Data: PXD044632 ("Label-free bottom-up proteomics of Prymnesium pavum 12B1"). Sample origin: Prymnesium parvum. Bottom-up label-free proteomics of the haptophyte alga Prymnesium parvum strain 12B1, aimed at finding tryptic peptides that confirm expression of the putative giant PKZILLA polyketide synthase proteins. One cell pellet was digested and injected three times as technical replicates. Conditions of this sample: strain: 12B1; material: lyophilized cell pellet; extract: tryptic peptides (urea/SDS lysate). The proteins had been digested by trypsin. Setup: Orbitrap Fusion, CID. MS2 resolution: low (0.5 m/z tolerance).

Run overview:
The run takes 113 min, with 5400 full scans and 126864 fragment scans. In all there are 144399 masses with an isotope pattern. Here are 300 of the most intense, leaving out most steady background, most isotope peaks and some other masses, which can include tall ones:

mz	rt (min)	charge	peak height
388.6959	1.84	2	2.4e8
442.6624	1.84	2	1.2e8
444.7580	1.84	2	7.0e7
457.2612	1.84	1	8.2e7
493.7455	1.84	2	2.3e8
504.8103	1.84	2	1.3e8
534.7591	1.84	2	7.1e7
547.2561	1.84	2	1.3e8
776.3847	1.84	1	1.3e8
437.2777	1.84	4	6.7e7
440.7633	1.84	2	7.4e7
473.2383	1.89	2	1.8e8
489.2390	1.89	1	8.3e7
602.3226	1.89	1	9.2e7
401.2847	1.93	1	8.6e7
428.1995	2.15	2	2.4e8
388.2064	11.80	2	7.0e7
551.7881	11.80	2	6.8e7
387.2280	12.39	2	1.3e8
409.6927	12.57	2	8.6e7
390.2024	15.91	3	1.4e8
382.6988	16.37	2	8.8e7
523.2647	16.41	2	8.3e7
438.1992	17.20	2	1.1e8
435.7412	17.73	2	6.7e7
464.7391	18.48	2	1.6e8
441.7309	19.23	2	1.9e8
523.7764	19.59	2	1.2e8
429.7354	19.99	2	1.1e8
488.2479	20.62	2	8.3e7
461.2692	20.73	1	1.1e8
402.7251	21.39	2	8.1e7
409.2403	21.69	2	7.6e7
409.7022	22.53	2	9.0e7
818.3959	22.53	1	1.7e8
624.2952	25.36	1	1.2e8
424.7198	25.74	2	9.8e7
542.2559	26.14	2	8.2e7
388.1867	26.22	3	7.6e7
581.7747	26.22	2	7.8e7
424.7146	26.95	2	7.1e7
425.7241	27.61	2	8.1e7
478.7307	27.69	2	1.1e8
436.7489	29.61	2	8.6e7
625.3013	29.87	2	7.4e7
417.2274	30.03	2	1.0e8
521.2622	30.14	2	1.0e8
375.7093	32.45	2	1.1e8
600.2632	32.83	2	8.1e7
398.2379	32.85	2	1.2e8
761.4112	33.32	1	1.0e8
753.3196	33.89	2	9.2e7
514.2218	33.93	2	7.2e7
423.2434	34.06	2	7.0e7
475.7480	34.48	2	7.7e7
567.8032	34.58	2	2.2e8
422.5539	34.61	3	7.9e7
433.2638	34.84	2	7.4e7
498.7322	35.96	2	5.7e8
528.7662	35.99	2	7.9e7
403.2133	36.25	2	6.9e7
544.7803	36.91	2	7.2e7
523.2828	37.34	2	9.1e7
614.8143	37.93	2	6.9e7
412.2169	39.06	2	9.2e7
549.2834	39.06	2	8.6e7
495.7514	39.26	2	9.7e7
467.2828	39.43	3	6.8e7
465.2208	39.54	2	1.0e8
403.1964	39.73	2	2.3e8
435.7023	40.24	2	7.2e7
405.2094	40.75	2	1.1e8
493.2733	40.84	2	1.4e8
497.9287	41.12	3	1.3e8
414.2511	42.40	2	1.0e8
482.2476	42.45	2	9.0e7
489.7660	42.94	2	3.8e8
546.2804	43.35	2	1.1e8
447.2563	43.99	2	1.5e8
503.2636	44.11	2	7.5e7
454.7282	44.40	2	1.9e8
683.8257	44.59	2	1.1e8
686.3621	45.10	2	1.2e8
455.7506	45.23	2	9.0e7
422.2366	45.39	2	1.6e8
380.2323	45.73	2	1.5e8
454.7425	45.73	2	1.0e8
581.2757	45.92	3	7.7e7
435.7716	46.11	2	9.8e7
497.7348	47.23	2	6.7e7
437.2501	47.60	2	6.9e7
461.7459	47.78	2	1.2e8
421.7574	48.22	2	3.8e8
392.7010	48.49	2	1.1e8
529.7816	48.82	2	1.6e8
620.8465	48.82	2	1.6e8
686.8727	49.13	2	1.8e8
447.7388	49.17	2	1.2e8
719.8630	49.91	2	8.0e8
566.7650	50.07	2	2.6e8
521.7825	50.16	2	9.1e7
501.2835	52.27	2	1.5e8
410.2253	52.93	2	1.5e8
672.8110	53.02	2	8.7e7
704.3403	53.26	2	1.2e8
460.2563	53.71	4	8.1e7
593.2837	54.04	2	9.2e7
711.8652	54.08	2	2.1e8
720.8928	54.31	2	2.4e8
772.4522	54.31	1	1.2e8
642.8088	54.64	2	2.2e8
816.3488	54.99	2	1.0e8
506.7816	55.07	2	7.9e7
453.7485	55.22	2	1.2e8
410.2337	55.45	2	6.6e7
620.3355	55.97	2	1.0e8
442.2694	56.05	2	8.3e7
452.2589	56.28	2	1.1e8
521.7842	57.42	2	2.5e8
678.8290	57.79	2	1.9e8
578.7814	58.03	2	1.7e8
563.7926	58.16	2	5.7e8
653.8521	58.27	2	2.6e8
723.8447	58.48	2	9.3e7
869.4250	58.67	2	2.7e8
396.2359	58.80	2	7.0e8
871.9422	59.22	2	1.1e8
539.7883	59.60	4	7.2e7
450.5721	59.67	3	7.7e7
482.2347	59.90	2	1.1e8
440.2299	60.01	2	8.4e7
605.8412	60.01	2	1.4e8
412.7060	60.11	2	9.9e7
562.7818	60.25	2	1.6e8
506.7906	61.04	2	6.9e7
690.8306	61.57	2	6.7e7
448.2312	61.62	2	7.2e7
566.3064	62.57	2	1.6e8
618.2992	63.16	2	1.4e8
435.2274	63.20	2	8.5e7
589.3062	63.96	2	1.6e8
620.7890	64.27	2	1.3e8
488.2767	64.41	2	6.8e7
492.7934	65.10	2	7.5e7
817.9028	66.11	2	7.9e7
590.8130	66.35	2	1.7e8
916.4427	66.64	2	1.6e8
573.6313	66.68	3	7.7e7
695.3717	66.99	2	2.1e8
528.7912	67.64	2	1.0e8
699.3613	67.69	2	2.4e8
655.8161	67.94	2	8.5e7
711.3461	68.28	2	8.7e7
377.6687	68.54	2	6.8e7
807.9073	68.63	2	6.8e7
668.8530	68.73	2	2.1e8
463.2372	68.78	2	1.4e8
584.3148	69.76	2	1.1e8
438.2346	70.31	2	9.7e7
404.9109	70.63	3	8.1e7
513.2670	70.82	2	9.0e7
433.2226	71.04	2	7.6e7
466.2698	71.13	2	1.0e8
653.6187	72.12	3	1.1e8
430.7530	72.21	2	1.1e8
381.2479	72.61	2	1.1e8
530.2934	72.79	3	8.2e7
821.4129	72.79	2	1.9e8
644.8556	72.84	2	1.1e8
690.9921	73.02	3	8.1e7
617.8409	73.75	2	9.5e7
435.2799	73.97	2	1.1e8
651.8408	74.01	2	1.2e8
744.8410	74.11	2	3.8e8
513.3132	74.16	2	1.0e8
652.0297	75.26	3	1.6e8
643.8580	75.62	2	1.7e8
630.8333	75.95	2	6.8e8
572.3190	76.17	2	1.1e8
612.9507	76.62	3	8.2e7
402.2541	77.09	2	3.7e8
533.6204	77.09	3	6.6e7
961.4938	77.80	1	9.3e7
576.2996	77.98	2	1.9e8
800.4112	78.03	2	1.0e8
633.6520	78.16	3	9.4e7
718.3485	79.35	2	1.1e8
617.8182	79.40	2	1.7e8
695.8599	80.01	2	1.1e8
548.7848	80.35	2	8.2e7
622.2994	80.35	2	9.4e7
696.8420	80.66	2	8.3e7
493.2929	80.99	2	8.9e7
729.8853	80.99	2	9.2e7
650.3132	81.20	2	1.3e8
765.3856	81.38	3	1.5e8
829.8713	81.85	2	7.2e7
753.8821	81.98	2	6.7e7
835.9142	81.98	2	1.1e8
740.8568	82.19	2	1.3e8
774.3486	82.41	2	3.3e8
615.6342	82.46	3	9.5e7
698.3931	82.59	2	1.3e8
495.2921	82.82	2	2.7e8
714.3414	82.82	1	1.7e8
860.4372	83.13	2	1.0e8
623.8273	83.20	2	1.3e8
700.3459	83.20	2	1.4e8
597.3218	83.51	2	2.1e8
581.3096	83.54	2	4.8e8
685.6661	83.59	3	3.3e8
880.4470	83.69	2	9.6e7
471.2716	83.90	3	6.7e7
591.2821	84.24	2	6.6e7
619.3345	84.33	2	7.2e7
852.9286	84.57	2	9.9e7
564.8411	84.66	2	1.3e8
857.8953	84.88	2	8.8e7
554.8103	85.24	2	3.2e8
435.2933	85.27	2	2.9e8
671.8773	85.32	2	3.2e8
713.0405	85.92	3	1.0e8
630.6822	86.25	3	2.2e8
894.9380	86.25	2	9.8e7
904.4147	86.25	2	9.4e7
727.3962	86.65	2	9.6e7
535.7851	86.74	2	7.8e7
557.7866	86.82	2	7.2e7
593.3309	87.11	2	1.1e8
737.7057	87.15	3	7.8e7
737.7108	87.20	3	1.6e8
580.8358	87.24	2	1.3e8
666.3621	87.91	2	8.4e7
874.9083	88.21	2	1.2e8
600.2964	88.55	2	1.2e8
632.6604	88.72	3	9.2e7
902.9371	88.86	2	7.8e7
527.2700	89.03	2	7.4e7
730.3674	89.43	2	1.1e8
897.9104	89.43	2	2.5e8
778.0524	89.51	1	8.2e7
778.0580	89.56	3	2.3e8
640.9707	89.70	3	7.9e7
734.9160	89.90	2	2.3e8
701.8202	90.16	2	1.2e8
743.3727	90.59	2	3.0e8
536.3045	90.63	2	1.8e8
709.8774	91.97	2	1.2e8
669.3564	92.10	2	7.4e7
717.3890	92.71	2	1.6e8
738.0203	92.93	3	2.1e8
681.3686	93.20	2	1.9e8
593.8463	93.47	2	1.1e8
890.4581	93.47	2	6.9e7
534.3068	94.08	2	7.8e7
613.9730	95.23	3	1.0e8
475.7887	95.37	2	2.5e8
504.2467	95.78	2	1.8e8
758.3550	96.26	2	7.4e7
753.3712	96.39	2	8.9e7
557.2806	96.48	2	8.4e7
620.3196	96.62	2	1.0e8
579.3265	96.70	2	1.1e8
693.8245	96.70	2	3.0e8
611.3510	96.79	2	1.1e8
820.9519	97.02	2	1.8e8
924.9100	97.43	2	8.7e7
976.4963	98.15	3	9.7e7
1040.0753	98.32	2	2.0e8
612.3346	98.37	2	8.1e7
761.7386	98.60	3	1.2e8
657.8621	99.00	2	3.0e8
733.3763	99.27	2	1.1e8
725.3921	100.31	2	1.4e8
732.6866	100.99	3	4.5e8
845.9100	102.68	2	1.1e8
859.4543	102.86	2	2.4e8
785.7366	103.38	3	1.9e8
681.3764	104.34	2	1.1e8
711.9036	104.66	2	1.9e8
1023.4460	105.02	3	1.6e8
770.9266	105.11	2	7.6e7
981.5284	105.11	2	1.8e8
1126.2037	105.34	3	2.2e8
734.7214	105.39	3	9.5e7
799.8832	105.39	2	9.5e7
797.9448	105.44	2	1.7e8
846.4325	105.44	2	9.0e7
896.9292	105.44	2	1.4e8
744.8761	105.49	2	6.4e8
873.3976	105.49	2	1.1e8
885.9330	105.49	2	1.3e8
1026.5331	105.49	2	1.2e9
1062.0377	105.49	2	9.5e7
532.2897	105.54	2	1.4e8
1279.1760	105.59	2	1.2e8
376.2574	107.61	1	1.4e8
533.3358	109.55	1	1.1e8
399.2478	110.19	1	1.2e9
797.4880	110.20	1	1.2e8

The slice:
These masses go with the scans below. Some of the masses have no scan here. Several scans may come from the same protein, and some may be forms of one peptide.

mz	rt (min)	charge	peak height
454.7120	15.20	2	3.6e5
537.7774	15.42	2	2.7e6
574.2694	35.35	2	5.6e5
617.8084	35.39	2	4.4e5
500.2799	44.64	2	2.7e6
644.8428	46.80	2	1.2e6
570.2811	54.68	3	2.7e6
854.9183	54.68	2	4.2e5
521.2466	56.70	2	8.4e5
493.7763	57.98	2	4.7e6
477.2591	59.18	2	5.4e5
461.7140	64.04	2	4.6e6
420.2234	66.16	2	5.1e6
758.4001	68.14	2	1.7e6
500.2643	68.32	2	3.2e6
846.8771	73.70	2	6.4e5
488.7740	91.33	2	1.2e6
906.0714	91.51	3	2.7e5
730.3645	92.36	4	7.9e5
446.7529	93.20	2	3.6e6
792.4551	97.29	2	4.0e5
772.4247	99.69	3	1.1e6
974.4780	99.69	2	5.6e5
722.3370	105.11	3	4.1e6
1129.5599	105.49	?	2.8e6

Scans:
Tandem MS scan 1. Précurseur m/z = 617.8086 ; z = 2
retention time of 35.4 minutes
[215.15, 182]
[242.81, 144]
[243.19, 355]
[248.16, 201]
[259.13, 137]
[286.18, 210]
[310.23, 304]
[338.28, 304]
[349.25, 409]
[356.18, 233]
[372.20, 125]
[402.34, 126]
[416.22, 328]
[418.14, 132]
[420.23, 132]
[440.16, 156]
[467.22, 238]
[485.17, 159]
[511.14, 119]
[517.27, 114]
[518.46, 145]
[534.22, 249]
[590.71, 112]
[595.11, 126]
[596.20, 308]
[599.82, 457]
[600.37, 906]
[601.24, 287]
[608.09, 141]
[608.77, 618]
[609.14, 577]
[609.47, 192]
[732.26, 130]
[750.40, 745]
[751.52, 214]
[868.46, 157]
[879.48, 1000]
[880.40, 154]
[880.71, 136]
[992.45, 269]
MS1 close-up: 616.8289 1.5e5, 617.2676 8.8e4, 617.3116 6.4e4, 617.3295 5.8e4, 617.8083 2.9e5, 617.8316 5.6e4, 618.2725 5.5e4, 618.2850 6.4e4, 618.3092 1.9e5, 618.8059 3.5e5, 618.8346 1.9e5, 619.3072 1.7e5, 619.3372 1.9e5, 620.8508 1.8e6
Candidate peptides:
1. ELIEESNATTK - very strong, 99%
Explained peaks:
215.15 a2
243.19 b2
248.16 y2
338.28 b3-H2O
349.25 y3
356.18 b3
420.23 y4
440.16 y8²⁺
467.22 b4-H2O
485.17 b4
517.27 y5-NH3
534.22 y5
596.20 b5-H2O
608.77 precursor-H2O²⁺
750.40 y7
751.52 y7 isotope
868.46 b8-H2O
879.48 y8
880.40 y8 isotope
992.45 y9

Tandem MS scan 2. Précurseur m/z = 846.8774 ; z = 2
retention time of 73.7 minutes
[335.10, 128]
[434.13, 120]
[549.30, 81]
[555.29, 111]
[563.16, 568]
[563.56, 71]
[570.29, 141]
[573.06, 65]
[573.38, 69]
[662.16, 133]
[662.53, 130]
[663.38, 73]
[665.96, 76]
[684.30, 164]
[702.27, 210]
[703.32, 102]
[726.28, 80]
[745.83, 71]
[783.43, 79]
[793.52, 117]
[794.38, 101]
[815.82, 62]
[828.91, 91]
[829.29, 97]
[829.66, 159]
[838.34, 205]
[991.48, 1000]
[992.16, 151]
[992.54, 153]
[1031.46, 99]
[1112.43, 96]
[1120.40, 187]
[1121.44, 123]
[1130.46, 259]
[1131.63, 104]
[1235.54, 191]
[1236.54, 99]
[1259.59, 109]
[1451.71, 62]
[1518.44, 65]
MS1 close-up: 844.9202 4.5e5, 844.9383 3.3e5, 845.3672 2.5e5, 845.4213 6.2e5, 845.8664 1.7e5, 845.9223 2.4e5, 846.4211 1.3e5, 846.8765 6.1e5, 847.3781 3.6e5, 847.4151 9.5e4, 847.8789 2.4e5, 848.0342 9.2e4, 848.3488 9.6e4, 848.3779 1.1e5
Candidate peptides:
1. AGLSEDEPTMVEVC[+57.0215]R - very strong, 99%
Explained peaks:
335.10 y2
434.13 y3
555.29 b6-H2O
563.16 y4
573.38 b6
662.16 y5
684.30 b7-H2O
702.27 b7
703.32 b7 isotope
726.28 y12²⁺
793.52 y6
991.48 y8
1031.46 b10
1112.43 b11-H2O
1120.40 y9
1121.44 y9 isotope
1130.46 b11
1131.63 b11 isotope
1235.54 y10
1236.54 y10 isotope
1259.59 b12
1451.71 y12
1518.44 b14

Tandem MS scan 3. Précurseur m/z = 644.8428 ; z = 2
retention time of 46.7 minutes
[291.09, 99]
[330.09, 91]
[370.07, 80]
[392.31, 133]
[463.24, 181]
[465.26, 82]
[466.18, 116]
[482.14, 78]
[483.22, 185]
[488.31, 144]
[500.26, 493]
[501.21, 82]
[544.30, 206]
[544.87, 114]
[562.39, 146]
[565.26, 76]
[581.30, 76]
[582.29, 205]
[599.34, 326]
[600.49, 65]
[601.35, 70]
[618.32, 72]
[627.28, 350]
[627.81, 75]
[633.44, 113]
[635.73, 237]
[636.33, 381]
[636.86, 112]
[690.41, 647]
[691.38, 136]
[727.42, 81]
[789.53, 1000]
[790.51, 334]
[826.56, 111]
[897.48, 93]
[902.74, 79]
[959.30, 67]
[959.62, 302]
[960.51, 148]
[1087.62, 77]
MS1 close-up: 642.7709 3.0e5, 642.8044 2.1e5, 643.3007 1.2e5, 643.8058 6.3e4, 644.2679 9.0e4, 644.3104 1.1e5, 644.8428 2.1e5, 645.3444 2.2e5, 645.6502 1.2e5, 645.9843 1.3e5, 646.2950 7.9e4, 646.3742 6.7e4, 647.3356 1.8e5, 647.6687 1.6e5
Candidate peptides:
1. SNQGIVGAVATSGK - very strong, 99%
Explained peaks:
291.09 y3
330.09 b3
370.07 b4-NH3
392.31 y4
463.24 y5
482.14 b5-H2O
483.22 b5-NH3
500.26 b5
501.21 b5 isotope
544.30 y12²⁺ or y6-H2O
562.39 y6
581.30 b6-H2O
582.29 b6-NH3
599.34 b6
600.49 b6 isotope
601.35 y13²⁺
633.44 y7
635.73 precursor-H2O²⁺
690.41 y8
691.38 y8 isotope
727.42 b8
789.53 y9
790.51 y9 isotope
826.56 b9
897.48 b10
902.74 y10
959.62 y11
960.51 y11 isotope
1087.62 y12

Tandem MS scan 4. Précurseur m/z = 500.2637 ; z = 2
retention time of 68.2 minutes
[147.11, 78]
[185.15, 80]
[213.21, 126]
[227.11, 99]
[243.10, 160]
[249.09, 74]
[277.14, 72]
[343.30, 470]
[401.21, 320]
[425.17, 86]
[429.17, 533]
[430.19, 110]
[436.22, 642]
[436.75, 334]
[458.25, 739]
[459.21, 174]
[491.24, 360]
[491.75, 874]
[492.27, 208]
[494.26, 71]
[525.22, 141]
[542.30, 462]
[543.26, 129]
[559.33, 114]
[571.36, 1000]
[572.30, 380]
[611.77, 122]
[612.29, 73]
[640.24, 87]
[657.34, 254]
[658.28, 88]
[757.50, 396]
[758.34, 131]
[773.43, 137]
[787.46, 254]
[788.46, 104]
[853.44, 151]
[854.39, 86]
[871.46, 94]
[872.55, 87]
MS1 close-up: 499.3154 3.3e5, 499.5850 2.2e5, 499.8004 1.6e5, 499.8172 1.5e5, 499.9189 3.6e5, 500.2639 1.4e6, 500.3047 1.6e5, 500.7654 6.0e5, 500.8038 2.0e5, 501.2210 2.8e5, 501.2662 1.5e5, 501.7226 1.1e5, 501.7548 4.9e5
Candidate peptides:
1. GANWIDPVK - very strong, 99%
Explained peaks:
147.11 y1
243.10 b3
277.14 y5-H2O²⁺
343.30 y3
429.17 b4
430.19 b4 isotope
436.22 y7²⁺
458.25 y4
459.21 y4 isotope
491.75 precursor-H2O²⁺
525.22 b5-NH3
542.30 b5
543.26 b5 isotope
571.36 y5
572.30 y5 isotope
640.24 b6-NH3
657.34 b6
658.28 b6 isotope
757.50 y6
758.34 y6 isotope
853.44 b8
854.39 b8 isotope
871.46 y7

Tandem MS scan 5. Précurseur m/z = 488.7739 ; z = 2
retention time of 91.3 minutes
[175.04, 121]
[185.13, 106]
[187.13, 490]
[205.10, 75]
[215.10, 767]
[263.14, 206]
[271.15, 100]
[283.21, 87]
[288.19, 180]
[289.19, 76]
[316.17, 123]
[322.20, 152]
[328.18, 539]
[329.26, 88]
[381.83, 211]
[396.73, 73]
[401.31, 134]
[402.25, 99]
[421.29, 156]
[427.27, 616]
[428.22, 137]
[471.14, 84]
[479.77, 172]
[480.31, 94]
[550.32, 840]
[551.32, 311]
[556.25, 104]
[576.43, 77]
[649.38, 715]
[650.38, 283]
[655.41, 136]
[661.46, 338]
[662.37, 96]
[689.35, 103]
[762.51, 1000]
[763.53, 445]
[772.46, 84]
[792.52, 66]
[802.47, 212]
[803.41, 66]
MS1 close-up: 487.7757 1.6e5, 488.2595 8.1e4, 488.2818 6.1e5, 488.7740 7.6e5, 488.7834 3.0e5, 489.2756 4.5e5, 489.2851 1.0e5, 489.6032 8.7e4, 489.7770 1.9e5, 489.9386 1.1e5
Candidate peptides:
1. DVLVEVFR - very strong, 99%
Explained peaks:
175.04 y1
187.13 a2
215.10 b2
322.20 y2
328.18 b3
381.83 y6²⁺
421.29 y3
427.27 b4
428.22 b4 isotope
479.77 precursor-H2O²⁺
550.32 y4
551.32 y4 isotope
556.25 b5
649.38 y5
650.38 y5 isotope
655.41 b6
762.51 y6
763.53 y6 isotope
802.47 b7
803.41 b7 isotope

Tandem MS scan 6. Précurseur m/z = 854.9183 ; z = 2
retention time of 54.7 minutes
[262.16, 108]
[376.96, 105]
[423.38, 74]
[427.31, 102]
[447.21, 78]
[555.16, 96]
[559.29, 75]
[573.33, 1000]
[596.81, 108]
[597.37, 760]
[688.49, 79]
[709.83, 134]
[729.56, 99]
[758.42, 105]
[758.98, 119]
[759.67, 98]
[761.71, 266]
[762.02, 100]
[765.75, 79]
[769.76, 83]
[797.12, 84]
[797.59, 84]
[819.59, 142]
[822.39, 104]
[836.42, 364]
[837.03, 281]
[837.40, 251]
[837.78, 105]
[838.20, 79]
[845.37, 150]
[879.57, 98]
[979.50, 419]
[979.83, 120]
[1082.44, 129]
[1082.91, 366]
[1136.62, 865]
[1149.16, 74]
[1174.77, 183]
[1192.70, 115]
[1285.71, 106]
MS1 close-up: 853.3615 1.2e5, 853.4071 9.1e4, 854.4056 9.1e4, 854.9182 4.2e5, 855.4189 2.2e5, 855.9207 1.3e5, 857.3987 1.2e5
Candidate peptides:
1. ADGSSVNVYKDPITDK - strong, 90%
Explained peaks:
262.16 y2
573.33 y5
596.81 y10²⁺
688.49 y6
762.02 y14²⁺
819.59 y15²⁺
979.50 y8
1136.62 b11
1192.70 y10

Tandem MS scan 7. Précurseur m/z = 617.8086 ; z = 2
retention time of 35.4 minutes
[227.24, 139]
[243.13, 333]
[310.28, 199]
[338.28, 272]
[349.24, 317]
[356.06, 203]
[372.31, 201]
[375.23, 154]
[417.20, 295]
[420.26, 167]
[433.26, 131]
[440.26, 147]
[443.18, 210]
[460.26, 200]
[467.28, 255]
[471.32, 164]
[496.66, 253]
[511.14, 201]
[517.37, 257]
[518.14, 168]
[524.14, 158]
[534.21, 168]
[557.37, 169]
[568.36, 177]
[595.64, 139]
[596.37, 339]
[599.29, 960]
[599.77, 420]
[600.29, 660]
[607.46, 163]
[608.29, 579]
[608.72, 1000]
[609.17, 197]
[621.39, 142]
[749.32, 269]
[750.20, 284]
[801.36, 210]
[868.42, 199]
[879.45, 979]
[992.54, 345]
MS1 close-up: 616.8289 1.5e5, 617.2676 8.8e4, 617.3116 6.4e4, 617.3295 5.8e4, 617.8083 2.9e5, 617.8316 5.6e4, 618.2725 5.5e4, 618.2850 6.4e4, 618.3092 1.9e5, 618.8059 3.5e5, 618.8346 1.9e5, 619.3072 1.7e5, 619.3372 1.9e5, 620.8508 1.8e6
The same precursor as scan 1 and at about the same time. Recurring here: scan 1's b2, y3, y4, y5, y8, y8²⁺ and y9.
Candidate peptides:
1. ELIEESNATTK - very strong, 99%
Explained peaks:
243.13 b2
338.28 b3-H2O
349.24 y3
420.26 y4
440.26 y8²⁺
467.28 b4-H2O
496.66 y9²⁺
534.21 y5
596.37 b5-H2O
608.72 precursor-H2O²⁺
621.39 y6
868.42 b8-H2O
879.45 y8
992.54 y9

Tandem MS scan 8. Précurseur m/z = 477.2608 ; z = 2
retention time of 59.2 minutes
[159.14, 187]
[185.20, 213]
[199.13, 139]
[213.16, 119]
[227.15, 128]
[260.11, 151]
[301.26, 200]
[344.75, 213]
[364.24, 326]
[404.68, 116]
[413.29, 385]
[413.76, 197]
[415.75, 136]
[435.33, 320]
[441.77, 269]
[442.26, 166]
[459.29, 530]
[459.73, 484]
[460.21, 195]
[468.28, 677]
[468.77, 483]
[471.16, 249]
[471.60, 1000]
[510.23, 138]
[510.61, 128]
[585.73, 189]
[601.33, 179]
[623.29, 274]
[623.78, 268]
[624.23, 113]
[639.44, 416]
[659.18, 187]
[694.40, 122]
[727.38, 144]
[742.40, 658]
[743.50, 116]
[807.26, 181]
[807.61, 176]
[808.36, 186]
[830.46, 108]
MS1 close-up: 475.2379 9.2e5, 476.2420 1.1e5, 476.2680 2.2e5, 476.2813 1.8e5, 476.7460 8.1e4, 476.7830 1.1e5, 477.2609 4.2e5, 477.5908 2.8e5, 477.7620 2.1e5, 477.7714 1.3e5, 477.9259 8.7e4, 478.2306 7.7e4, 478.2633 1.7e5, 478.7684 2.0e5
Candidate peptides:
1. AGWEHILK - very strong, 99%
Explained peaks:
159.14 imm(W)
260.11 y2
413.29 y6²⁺
441.77 y7²⁺
468.28 precursor-H2O²⁺
510.23 y4
639.44 y5
694.40 b6
808.36 y6-NH3

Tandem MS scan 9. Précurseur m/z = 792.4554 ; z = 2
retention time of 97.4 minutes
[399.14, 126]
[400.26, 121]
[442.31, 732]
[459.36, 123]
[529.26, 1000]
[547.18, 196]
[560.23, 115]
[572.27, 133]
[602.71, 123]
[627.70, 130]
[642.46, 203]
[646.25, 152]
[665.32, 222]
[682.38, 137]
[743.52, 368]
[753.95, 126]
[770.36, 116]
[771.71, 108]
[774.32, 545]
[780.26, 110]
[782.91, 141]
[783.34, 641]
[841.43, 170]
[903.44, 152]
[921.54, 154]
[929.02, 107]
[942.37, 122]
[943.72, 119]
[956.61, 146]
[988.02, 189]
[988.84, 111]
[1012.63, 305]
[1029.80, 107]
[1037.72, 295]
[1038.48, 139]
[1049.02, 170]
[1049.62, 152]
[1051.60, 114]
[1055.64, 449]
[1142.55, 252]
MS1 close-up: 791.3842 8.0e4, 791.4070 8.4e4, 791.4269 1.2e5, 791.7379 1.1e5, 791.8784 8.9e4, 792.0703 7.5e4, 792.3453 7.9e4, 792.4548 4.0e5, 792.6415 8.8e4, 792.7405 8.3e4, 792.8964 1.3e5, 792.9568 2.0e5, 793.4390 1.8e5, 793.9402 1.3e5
Candidate peptides:
1. GVSLSLANVTISPAVR - strong, 90%
Explained peaks:
442.31 y4
529.26 y5
642.46 y6
743.52 y7
783.34 precursor-H2O²⁺
841.43 b9
956.61 y9
1037.72 b11-H2O
1055.64 b11
1142.55 b12

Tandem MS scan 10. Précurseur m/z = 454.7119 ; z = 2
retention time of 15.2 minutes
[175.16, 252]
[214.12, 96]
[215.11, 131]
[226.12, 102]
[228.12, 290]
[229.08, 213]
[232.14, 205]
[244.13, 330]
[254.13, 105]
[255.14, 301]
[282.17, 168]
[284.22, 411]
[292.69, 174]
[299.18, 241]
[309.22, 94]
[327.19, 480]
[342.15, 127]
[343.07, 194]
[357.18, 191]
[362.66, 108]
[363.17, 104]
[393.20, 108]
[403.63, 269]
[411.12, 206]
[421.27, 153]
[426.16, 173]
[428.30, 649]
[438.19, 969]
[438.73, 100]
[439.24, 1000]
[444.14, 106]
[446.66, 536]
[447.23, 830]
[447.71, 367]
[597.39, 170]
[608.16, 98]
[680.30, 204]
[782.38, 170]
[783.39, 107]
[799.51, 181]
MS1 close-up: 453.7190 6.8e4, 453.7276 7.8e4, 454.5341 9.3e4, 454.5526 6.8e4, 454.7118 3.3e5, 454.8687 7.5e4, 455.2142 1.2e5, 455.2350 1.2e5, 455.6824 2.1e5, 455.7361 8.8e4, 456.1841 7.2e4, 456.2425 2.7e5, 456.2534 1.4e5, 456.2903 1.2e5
Candidate peptides: no confident match

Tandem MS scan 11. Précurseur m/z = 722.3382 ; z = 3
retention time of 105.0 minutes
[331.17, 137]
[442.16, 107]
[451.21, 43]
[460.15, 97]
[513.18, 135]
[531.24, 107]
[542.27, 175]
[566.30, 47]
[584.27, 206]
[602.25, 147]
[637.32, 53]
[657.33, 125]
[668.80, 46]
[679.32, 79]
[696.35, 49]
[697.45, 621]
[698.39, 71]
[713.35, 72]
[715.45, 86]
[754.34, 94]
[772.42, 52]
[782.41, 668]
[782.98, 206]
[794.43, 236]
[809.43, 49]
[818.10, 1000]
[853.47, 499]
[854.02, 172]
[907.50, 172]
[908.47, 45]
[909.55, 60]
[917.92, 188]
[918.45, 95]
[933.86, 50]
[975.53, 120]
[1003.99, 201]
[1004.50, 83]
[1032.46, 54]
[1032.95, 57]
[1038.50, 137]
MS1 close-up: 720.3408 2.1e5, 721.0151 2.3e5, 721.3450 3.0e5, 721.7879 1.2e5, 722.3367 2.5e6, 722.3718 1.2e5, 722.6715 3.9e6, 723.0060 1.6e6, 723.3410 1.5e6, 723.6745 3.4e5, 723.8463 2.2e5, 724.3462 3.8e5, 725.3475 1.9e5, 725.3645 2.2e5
Candidate peptides:
1. TGGDEAALGGANLMLHDFGYR - very strong, 99%
Explained peaks:
331.17 b4
442.16 b5-H2O
460.15 b5
513.18 b6-H2O
531.24 b6
542.27 y4
584.27 b7-H2O
602.25 b7
657.33 y5
668.80 y11²⁺
697.45 y12²⁺
715.45 b8
754.34 b9-H2O
772.42 b9
782.41 y14²⁺
794.43 y6
818.10 y15²⁺
853.47 y16²⁺
907.50 y7
908.47 y7 isotope
917.92 y17²⁺
975.53 y18²⁺
1003.99 y19²⁺
1032.46 y20²⁺
1038.50 y8

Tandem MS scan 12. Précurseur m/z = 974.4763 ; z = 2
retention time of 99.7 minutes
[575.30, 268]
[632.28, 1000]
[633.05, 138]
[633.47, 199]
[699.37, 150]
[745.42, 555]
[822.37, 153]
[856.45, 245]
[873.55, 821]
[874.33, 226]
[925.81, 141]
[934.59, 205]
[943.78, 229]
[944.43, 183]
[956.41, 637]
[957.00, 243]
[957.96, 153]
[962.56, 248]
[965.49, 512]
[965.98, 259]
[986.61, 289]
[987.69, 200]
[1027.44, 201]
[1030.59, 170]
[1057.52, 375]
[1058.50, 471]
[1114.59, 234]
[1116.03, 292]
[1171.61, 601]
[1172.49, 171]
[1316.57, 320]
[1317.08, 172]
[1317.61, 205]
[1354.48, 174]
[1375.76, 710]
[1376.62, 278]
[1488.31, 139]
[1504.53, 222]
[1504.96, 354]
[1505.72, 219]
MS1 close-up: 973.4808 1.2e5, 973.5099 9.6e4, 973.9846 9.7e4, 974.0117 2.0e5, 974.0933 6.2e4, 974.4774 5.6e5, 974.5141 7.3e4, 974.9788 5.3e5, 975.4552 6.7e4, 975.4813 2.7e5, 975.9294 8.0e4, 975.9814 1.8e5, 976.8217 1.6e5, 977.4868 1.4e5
Candidate peptides:
1. TENVEGFNALQLGGGWQK - very strong, 99%
Explained peaks:
575.30 y5
632.28 y6
745.42 y7
856.45 y8-NH3
873.55 y8
944.43 b9-H2O
962.56 b9
965.49 precursor-H2O²⁺
986.61 y9
987.69 y9 isotope
1057.52 y10
1058.50 b10-NH3
1171.61 y11
1172.49 y11 isotope
1316.57 b12
1375.76 y13
1376.62 y13 isotope
1504.96 y14

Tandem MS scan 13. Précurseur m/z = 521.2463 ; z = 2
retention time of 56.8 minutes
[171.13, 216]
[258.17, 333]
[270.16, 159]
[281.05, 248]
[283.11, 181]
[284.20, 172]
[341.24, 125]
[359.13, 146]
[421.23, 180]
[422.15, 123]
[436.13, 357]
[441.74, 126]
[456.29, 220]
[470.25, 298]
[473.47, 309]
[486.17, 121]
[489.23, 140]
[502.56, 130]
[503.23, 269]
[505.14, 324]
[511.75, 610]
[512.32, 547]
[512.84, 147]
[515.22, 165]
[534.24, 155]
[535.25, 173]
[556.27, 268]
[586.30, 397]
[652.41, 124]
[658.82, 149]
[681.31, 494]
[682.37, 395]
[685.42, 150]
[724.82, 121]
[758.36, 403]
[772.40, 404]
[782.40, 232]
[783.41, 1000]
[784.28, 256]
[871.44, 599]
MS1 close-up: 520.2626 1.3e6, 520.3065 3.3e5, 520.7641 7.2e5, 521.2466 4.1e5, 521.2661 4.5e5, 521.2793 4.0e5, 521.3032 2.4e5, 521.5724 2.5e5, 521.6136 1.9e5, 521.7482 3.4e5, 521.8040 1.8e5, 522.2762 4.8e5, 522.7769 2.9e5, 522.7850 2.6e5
Candidate peptides:
1. VAISDMDYK - strong, 90%
Explained peaks:
171.13 b2
284.20 b3
436.13 y7²⁺
486.17 b5
511.75 precursor-H2O²⁺
556.27 y4
758.36 y6
871.44 y7

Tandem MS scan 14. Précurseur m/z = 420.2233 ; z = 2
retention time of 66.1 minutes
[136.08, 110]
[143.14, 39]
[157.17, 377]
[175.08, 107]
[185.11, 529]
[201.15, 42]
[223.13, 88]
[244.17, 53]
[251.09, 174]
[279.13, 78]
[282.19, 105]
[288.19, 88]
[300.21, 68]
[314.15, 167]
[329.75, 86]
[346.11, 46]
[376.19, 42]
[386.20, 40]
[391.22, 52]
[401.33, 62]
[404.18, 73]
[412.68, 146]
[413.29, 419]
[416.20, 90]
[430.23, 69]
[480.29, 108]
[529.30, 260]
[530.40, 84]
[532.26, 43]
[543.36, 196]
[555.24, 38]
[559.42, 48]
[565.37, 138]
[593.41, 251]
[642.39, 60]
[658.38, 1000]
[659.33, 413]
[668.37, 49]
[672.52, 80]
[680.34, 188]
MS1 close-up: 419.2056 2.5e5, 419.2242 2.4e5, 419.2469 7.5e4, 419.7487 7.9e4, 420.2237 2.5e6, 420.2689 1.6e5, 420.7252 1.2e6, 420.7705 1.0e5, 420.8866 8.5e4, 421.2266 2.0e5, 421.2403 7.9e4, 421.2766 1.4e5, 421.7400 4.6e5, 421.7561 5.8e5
Candidate peptides: unassigned

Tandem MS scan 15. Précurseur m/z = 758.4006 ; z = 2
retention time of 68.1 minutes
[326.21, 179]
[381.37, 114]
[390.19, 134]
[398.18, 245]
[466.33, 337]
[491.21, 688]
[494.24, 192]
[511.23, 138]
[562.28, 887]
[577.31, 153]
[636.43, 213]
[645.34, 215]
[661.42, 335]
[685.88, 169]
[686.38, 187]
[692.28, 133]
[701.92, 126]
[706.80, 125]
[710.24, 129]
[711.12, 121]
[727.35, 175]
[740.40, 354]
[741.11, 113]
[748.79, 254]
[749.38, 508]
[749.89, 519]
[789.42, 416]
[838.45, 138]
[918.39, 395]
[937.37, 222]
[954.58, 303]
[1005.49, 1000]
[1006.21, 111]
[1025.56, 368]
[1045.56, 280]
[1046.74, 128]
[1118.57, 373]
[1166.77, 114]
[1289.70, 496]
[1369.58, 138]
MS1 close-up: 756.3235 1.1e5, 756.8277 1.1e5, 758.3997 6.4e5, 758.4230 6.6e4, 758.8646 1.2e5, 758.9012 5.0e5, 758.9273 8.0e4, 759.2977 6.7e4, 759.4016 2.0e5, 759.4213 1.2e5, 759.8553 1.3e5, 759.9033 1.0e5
Candidate peptides:
1. LLGNLSEQVATNEK - very strong, 99%
Explained peaks:
390.19 y3
398.18 b4
491.21 y4
494.24 b5-NH3 or y9-H2O²⁺
511.23 b5
562.28 y5
636.43 y12-H2O²⁺
645.34 y12²⁺
661.42 y6
701.92 y13²⁺
727.35 b7
749.38 precursor-H2O²⁺
789.42 y7
838.45 b8-NH3
918.39 y8
954.58 b9
1005.49 y9
1025.56 b10
1118.57 y10
1289.70 y12
1369.58 b13

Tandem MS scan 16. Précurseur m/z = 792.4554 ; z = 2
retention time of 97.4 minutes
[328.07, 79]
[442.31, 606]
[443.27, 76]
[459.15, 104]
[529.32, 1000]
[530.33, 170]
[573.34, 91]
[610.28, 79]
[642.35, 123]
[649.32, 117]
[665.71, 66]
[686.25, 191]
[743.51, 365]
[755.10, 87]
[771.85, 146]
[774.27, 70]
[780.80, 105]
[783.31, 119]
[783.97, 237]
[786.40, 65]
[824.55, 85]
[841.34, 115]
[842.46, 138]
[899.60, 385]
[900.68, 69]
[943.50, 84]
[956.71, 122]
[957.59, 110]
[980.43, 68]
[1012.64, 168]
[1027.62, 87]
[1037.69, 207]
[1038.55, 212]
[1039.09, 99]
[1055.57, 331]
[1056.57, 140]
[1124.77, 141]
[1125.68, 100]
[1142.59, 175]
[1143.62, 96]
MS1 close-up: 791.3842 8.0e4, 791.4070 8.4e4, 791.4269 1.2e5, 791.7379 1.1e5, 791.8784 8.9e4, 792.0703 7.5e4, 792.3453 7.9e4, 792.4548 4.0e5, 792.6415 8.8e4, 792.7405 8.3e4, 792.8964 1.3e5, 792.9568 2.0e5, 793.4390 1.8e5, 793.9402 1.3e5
Same precursor as scan 9 and at about the same time. Recurring here: that scan's b9, b11, b12, y4, y5, y6 and y7.
Candidate peptides:
1. GVSLSLANVTISPAVR - strong, 90%
Explained peaks:
328.07 y3-NH3
442.31 y4
443.27 y4 isotope
529.32 y5
530.33 y5 isotope
610.28 b7-H2O
642.35 y6
743.51 y7
755.10 y15-H2O²⁺
783.31 precursor-H2O²⁺
824.55 y8-H2O or b9-NH3
841.34 b9
842.46 y8
1027.62 y10
1038.55 b11-NH3
1055.57 b11
1056.57 b11 isotope
1142.59 b12
1143.62 b12 isotope

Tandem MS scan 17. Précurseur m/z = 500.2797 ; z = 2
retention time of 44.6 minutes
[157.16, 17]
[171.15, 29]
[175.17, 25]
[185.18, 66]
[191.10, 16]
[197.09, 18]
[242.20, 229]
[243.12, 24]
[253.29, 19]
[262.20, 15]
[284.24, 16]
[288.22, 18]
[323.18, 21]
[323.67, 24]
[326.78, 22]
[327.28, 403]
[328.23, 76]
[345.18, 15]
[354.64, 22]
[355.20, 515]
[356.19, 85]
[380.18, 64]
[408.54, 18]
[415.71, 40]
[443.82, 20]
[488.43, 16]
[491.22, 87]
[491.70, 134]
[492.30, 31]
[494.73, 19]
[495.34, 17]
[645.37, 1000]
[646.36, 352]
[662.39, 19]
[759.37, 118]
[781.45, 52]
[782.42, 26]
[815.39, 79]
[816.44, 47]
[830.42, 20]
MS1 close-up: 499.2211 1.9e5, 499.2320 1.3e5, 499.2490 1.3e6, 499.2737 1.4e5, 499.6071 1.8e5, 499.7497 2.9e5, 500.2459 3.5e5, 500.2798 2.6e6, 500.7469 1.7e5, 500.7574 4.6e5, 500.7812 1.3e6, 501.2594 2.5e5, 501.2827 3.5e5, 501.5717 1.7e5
Candidate peptides:
1. LAGLPTGQSR - very strong, 99%
Explained peaks:
175.17 y1
185.18 b2
242.20 b3
262.20 y2
323.18 y6²⁺
327.28 a4
355.20 b4
356.19 b4 isotope
443.82 y9²⁺
491.22 precursor-H2O²⁺
645.37 y6
646.36 y6 isotope
815.39 y8
816.44 y8 isotope

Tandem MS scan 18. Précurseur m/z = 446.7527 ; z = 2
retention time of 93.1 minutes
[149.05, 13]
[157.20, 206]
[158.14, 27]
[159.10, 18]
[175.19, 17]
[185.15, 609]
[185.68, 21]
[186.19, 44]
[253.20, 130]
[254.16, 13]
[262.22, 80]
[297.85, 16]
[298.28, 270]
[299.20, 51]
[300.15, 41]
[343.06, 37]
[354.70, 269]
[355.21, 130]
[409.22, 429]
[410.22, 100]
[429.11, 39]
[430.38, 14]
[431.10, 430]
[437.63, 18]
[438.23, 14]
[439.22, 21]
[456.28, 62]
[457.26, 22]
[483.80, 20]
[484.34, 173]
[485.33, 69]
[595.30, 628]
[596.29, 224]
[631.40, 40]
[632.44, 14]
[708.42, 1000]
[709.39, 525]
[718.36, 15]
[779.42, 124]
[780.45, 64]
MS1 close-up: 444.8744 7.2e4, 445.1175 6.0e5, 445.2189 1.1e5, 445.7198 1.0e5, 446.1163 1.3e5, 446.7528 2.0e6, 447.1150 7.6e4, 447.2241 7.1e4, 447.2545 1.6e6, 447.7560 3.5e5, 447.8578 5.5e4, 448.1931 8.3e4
Candidate peptides:
1. IALWFSR - very strong, 99%
Explained peaks:
157.20 a2
175.19 y1
185.15 b2
262.22 y2
298.28 b3
354.70 y5²⁺
409.22 y3
410.22 y3 isotope
456.28 a4
484.34 b4
485.33 b4 isotope
595.30 y4
596.29 y4 isotope
631.40 b5
632.44 b5 isotope
708.42 y5
709.39 y5 isotope
779.42 y6
780.45 y6 isotope

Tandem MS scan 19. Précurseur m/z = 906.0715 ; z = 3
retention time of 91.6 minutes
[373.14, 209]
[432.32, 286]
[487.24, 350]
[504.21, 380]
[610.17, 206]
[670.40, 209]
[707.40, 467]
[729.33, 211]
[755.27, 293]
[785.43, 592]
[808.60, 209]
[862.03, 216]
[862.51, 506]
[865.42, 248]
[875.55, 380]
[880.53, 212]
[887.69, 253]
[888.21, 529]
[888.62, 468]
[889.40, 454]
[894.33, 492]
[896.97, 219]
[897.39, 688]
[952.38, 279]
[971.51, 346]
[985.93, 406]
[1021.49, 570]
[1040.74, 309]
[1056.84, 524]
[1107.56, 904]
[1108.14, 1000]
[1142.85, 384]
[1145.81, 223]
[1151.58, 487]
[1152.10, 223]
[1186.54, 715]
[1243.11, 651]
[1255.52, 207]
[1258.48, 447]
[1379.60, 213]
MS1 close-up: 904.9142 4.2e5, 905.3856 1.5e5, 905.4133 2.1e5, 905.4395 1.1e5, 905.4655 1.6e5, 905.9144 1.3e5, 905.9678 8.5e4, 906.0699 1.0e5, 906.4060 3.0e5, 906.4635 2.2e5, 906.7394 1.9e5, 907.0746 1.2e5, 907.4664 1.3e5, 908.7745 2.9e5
Candidate peptides:
1. AC[+57.0215]LSATAANDGLGTPGC[+57.0215]FDFAHAYTK - strong, 90%
Explained peaks:
432.32 b4
707.40 y12²⁺
729.33 b16²⁺
952.38 y8
985.93 y18²⁺
1021.49 y19²⁺
1040.74 b21-H2O²⁺
1056.84 y20²⁺
1107.56 y21²⁺
1142.85 y22²⁺
1186.54 y23²⁺
1243.11 y24²⁺

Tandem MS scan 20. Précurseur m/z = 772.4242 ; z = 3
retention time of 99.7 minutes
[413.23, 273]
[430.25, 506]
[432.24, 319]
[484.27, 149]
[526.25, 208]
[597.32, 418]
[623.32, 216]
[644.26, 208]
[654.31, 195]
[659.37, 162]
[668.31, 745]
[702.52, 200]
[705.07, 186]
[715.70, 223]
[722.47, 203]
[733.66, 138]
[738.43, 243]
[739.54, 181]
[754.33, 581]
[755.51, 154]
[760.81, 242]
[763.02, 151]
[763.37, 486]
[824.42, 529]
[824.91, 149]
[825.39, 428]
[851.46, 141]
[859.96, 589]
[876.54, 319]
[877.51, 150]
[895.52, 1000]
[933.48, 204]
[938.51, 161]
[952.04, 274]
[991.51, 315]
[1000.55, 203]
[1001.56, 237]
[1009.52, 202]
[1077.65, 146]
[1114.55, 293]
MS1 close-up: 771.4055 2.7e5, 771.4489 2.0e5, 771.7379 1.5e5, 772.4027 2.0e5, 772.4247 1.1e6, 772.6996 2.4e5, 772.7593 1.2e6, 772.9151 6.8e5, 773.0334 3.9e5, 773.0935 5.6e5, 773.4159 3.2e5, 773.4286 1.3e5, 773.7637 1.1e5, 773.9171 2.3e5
Candidate peptides:
1. ALEVLAAVPSNQLALGHDEVLR - strong, 90%
Explained peaks:
413.23 b4
526.25 b5
597.32 b6 or b12²⁺
654.31 b13²⁺
668.31 b7 or y19³⁺
824.42 y15²⁺
825.39 y7
859.96 y16²⁺
895.52 y17²⁺
933.48 b10-H2O
938.51 y8
952.04 y18²⁺
991.51 y9-H2O
1001.56 y19²⁺
1009.52 y9

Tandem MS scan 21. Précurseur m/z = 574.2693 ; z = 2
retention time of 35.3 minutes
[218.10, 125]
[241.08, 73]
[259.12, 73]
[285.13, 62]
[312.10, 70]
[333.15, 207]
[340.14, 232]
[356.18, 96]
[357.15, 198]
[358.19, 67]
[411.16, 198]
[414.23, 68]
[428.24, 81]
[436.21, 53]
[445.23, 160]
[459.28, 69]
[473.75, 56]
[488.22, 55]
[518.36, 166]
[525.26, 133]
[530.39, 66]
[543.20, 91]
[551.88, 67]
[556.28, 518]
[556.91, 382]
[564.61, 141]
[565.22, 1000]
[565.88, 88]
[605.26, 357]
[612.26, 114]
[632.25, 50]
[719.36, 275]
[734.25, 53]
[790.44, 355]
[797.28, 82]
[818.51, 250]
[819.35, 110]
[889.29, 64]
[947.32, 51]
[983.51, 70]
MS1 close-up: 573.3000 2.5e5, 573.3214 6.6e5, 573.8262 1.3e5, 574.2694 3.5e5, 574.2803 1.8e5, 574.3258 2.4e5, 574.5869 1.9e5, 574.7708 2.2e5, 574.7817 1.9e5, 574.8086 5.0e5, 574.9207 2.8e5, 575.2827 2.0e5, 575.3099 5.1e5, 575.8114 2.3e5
Candidate peptides:
1. EEVANSGGAWK - very strong, 99%
Explained peaks:
241.08 b2-H2O
259.12 b2
333.15 y2
340.14 b3-H2O
411.16 b4-H2O
436.21 y9-H2O²⁺
445.23 y9²⁺
518.36 y5
525.26 b5-H2O
543.20 b5
565.22 precursor-H2O²⁺
605.26 y6
612.26 b6-H2O
719.36 y7
790.44 y8
797.28 b9-H2O
889.29 y9
983.51 b10-H2O

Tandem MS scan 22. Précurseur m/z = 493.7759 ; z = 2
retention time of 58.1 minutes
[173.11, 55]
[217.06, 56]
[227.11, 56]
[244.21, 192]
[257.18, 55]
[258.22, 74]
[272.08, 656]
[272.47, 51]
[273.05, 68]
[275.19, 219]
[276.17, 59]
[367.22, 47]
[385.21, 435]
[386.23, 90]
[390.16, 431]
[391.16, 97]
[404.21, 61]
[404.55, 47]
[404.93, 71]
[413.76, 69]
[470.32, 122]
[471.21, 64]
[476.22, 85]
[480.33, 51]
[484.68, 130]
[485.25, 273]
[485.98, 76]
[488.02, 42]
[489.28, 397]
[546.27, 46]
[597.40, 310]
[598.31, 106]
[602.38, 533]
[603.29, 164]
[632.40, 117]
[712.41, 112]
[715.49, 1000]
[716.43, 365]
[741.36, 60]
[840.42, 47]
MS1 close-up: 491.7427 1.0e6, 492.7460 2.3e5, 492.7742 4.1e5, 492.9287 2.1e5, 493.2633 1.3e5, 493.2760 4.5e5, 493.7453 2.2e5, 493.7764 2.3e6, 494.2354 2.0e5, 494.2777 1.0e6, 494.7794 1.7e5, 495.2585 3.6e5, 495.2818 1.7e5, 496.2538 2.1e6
Candidate peptides:
1. DGVLLVDQK - very strong, 99%
Explained peaks:
173.11 b2
244.21 a3
257.18 y2-H2O
258.22 y2-NH3
272.08 b3
275.19 y2
367.22 b4-H2O
385.21 b4
386.23 b4 isotope
390.16 y3
391.16 y3 isotope
470.32 a5
480.33 b5-H2O
484.68 precursor-H2O²⁺
489.28 y4
597.40 b6
598.31 b6 isotope
602.38 y5
603.29 y5 isotope
712.41 b7
715.49 y6
716.43 y6 isotope
840.42 b8

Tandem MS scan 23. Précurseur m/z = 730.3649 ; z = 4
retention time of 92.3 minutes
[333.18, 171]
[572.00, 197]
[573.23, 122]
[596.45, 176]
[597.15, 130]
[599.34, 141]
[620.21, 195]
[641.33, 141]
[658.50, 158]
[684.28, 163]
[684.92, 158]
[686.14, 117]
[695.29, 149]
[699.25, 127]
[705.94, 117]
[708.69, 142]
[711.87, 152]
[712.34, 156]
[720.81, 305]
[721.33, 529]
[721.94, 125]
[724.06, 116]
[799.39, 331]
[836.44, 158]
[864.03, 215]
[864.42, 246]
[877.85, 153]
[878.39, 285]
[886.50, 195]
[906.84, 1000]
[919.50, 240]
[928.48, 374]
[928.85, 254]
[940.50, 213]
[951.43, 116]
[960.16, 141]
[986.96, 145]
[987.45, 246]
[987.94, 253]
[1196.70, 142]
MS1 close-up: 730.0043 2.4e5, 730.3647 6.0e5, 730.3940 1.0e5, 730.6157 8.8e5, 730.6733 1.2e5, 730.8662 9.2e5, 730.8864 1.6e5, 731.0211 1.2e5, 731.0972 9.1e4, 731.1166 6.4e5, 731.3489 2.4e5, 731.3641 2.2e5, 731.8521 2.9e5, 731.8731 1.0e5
Candidate peptides: no confident match

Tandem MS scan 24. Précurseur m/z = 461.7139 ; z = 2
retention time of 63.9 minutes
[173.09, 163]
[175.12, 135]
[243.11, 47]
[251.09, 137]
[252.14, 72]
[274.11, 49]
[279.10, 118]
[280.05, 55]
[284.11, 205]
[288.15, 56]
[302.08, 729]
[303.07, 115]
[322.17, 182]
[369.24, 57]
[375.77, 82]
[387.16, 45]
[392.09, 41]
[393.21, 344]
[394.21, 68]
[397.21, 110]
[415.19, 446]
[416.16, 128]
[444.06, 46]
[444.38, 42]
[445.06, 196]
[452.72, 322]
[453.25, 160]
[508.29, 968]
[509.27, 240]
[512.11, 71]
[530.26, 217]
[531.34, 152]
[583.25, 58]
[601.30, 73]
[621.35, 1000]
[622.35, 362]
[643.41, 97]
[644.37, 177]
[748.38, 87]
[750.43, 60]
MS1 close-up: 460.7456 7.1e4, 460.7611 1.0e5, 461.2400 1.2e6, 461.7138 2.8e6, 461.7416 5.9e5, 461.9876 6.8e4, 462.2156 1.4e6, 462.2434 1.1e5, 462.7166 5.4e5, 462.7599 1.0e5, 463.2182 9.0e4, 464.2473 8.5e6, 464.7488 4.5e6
Candidate peptides:
1. DGELDAFR - very strong, 99%
Explained peaks:
173.09 b2
175.12 y1
274.11 a3
284.11 b3-H2O
302.08 b3
322.17 y2
375.77 y6²⁺
387.16 a4
393.21 y3
394.21 y3 isotope
397.21 b4-H2O
415.19 b4
416.16 b4 isotope
452.72 precursor-H2O²⁺
508.29 y4
509.27 y4 isotope
512.11 b5-H2O
530.26 b5
583.25 b6-H2O
601.30 b6
621.35 y5
622.35 y5 isotope
748.38 b7
750.43 y6

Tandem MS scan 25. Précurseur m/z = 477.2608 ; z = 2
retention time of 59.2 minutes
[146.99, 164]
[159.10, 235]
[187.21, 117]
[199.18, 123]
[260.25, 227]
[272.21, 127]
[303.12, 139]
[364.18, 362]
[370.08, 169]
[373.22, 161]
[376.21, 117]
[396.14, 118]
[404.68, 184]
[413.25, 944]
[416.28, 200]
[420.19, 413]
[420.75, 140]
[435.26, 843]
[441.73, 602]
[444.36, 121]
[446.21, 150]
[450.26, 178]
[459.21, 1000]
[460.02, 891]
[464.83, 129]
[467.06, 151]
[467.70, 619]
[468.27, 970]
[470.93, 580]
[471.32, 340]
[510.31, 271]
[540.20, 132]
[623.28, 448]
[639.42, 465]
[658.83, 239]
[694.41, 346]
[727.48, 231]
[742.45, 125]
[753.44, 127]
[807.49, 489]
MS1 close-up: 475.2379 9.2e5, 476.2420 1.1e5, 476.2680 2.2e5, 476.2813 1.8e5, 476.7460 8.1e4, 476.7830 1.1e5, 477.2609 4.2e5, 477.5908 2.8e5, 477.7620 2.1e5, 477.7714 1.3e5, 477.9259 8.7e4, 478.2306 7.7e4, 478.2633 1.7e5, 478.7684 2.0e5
Same precursor as scan 8 and at about the same time. Shared peaks include that scan's b6, y2, y4, y5, y6²⁺ and y7²⁺.
Candidate peptides:
1. AGWEHILK - very strong, 99%
Explained peaks:
159.10 imm(W)
260.25 y2
373.22 y3
413.25 y6²⁺
441.73 y7²⁺
444.36 b4
468.27 precursor-H2O²⁺
510.31 y4
639.42 y5
694.41 b6
807.49 b7

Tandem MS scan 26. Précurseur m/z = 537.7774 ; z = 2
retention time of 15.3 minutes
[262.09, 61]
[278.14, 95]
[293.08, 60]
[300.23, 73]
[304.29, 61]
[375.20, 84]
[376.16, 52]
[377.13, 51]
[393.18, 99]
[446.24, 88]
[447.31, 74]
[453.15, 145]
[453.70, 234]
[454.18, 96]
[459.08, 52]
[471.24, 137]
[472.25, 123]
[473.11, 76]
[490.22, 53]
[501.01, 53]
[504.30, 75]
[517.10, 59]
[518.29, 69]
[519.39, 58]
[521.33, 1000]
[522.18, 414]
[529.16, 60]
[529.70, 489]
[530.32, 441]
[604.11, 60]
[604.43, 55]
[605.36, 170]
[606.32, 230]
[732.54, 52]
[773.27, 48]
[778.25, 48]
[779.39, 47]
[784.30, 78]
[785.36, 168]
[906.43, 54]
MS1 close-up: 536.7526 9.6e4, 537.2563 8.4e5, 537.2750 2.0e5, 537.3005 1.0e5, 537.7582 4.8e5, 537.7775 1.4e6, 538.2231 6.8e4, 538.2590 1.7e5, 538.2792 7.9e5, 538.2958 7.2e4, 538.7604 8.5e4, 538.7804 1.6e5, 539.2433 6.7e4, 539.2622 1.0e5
Candidate peptides: unidentified

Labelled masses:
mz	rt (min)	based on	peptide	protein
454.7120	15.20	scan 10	unknown	-
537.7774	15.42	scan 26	unknown	-
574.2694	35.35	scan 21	EEVANSGGAWK	Vacuolar protein 8 (A0AB34ISZ0)
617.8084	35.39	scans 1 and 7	ELIEESNATTK	Vacuolar protein 8 (A0AB34ISZ0)
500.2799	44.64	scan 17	LAGLPTGQSR	Small multi-drug export protein (A0AB34IQY5)
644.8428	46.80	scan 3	SNQGIVGAVATSGK	Vacuolar protein 8 (A0AB34ISZ0)
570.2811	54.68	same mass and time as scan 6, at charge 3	ADGSSVNVYKDPITDK	Nicotinamide phosphoribosyltransferase (A0AB34IL64)
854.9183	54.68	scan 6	ADGSSVNVYKDPITDK	Nicotinamide phosphoribosyltransferase (A0AB34IL64)
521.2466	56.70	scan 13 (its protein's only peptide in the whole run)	VAISDMDYK	30S ribosomal protein S11 (A0AB34IW48) (rests on one peptide)
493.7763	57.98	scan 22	DGVLLVDQK	Nicotinamide phosphoribosyltransferase (A0AB34IL64)
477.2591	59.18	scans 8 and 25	AGWEHILK	Nicotinamide phosphoribosyltransferase (A0AB34IL64)
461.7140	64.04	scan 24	DGELDAFR	Nicotinamide phosphoribosyltransferase (A0AB34IL64)
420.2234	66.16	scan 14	unknown	-
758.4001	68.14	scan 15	LLGNLSEQVATNEK	Vacuolar protein 8 (A0AB34ISZ0)
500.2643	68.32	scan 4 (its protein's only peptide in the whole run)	GANWIDPVK	Uncharacterized protein (A0AB34JID1) (rests on one peptide)
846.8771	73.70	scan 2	AGLSEDEPTMVEVC[+57.0215]R	Vacuolar protein 8 (A0AB34ISZ0)
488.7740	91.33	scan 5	DVLVEVFR	Nicotinamide phosphoribosyltransferase (A0AB34IL64)
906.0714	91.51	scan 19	AC[+57.0215]LSATAANDGLGTPGC[+57.0215]FDFAHAYTK	Vacuolar protein 8 (A0AB34ISZ0)
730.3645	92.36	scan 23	unknown	-
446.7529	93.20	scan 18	IALWFSR	Small multi-drug export protein (A0AB34IQY5)
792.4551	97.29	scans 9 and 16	GVSLSLANVTISPAVR	Vacuolar protein 8 (A0AB34ISZ0)
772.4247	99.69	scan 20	ALEVLAAVPSNQLALGHDEVLR	Vacuolar protein 8 (A0AB34ISZ0)
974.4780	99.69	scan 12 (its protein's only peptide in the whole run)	TENVEGFNALQLGGGWQK	Large ribosomal subunit protein uL3m (A0AB34JAA3) (rests on one peptide)
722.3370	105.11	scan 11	TGGDEAALGGANLMLHDFGYR	Nicotinamide phosphoribosyltransferase (A0AB34IL64)
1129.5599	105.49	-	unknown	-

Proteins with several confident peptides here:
- Scans 1, 2, 3, 7, 9, 15, 16, 19, 20 and 21: 8 peptides of Vacuolar protein 8 (AB1Y20_008379, A0AB34ISZ0). These scans cover residues 73-94, 516-529, 611-621, 697-723, 784-797, 814-839 and 1033-1047 of its 1142 residues.
- Scans 5, 6, 8, 11, 22, 24 and 25: 6 peptides of Nicotinamide phosphoribosyltransferase (AB1Y20_012636, A0AB34IL64). These scans cover residues 85-92, 165-185, 255-262, 406-421 and 453-469 of its 479 residues.
- Scans 17 and 18: 2 peptides of Small multi-drug export protein (AB1Y20_012283, A0AB34IQY5). These scans cover residues 102-108 and 184-193 of its 277 residues.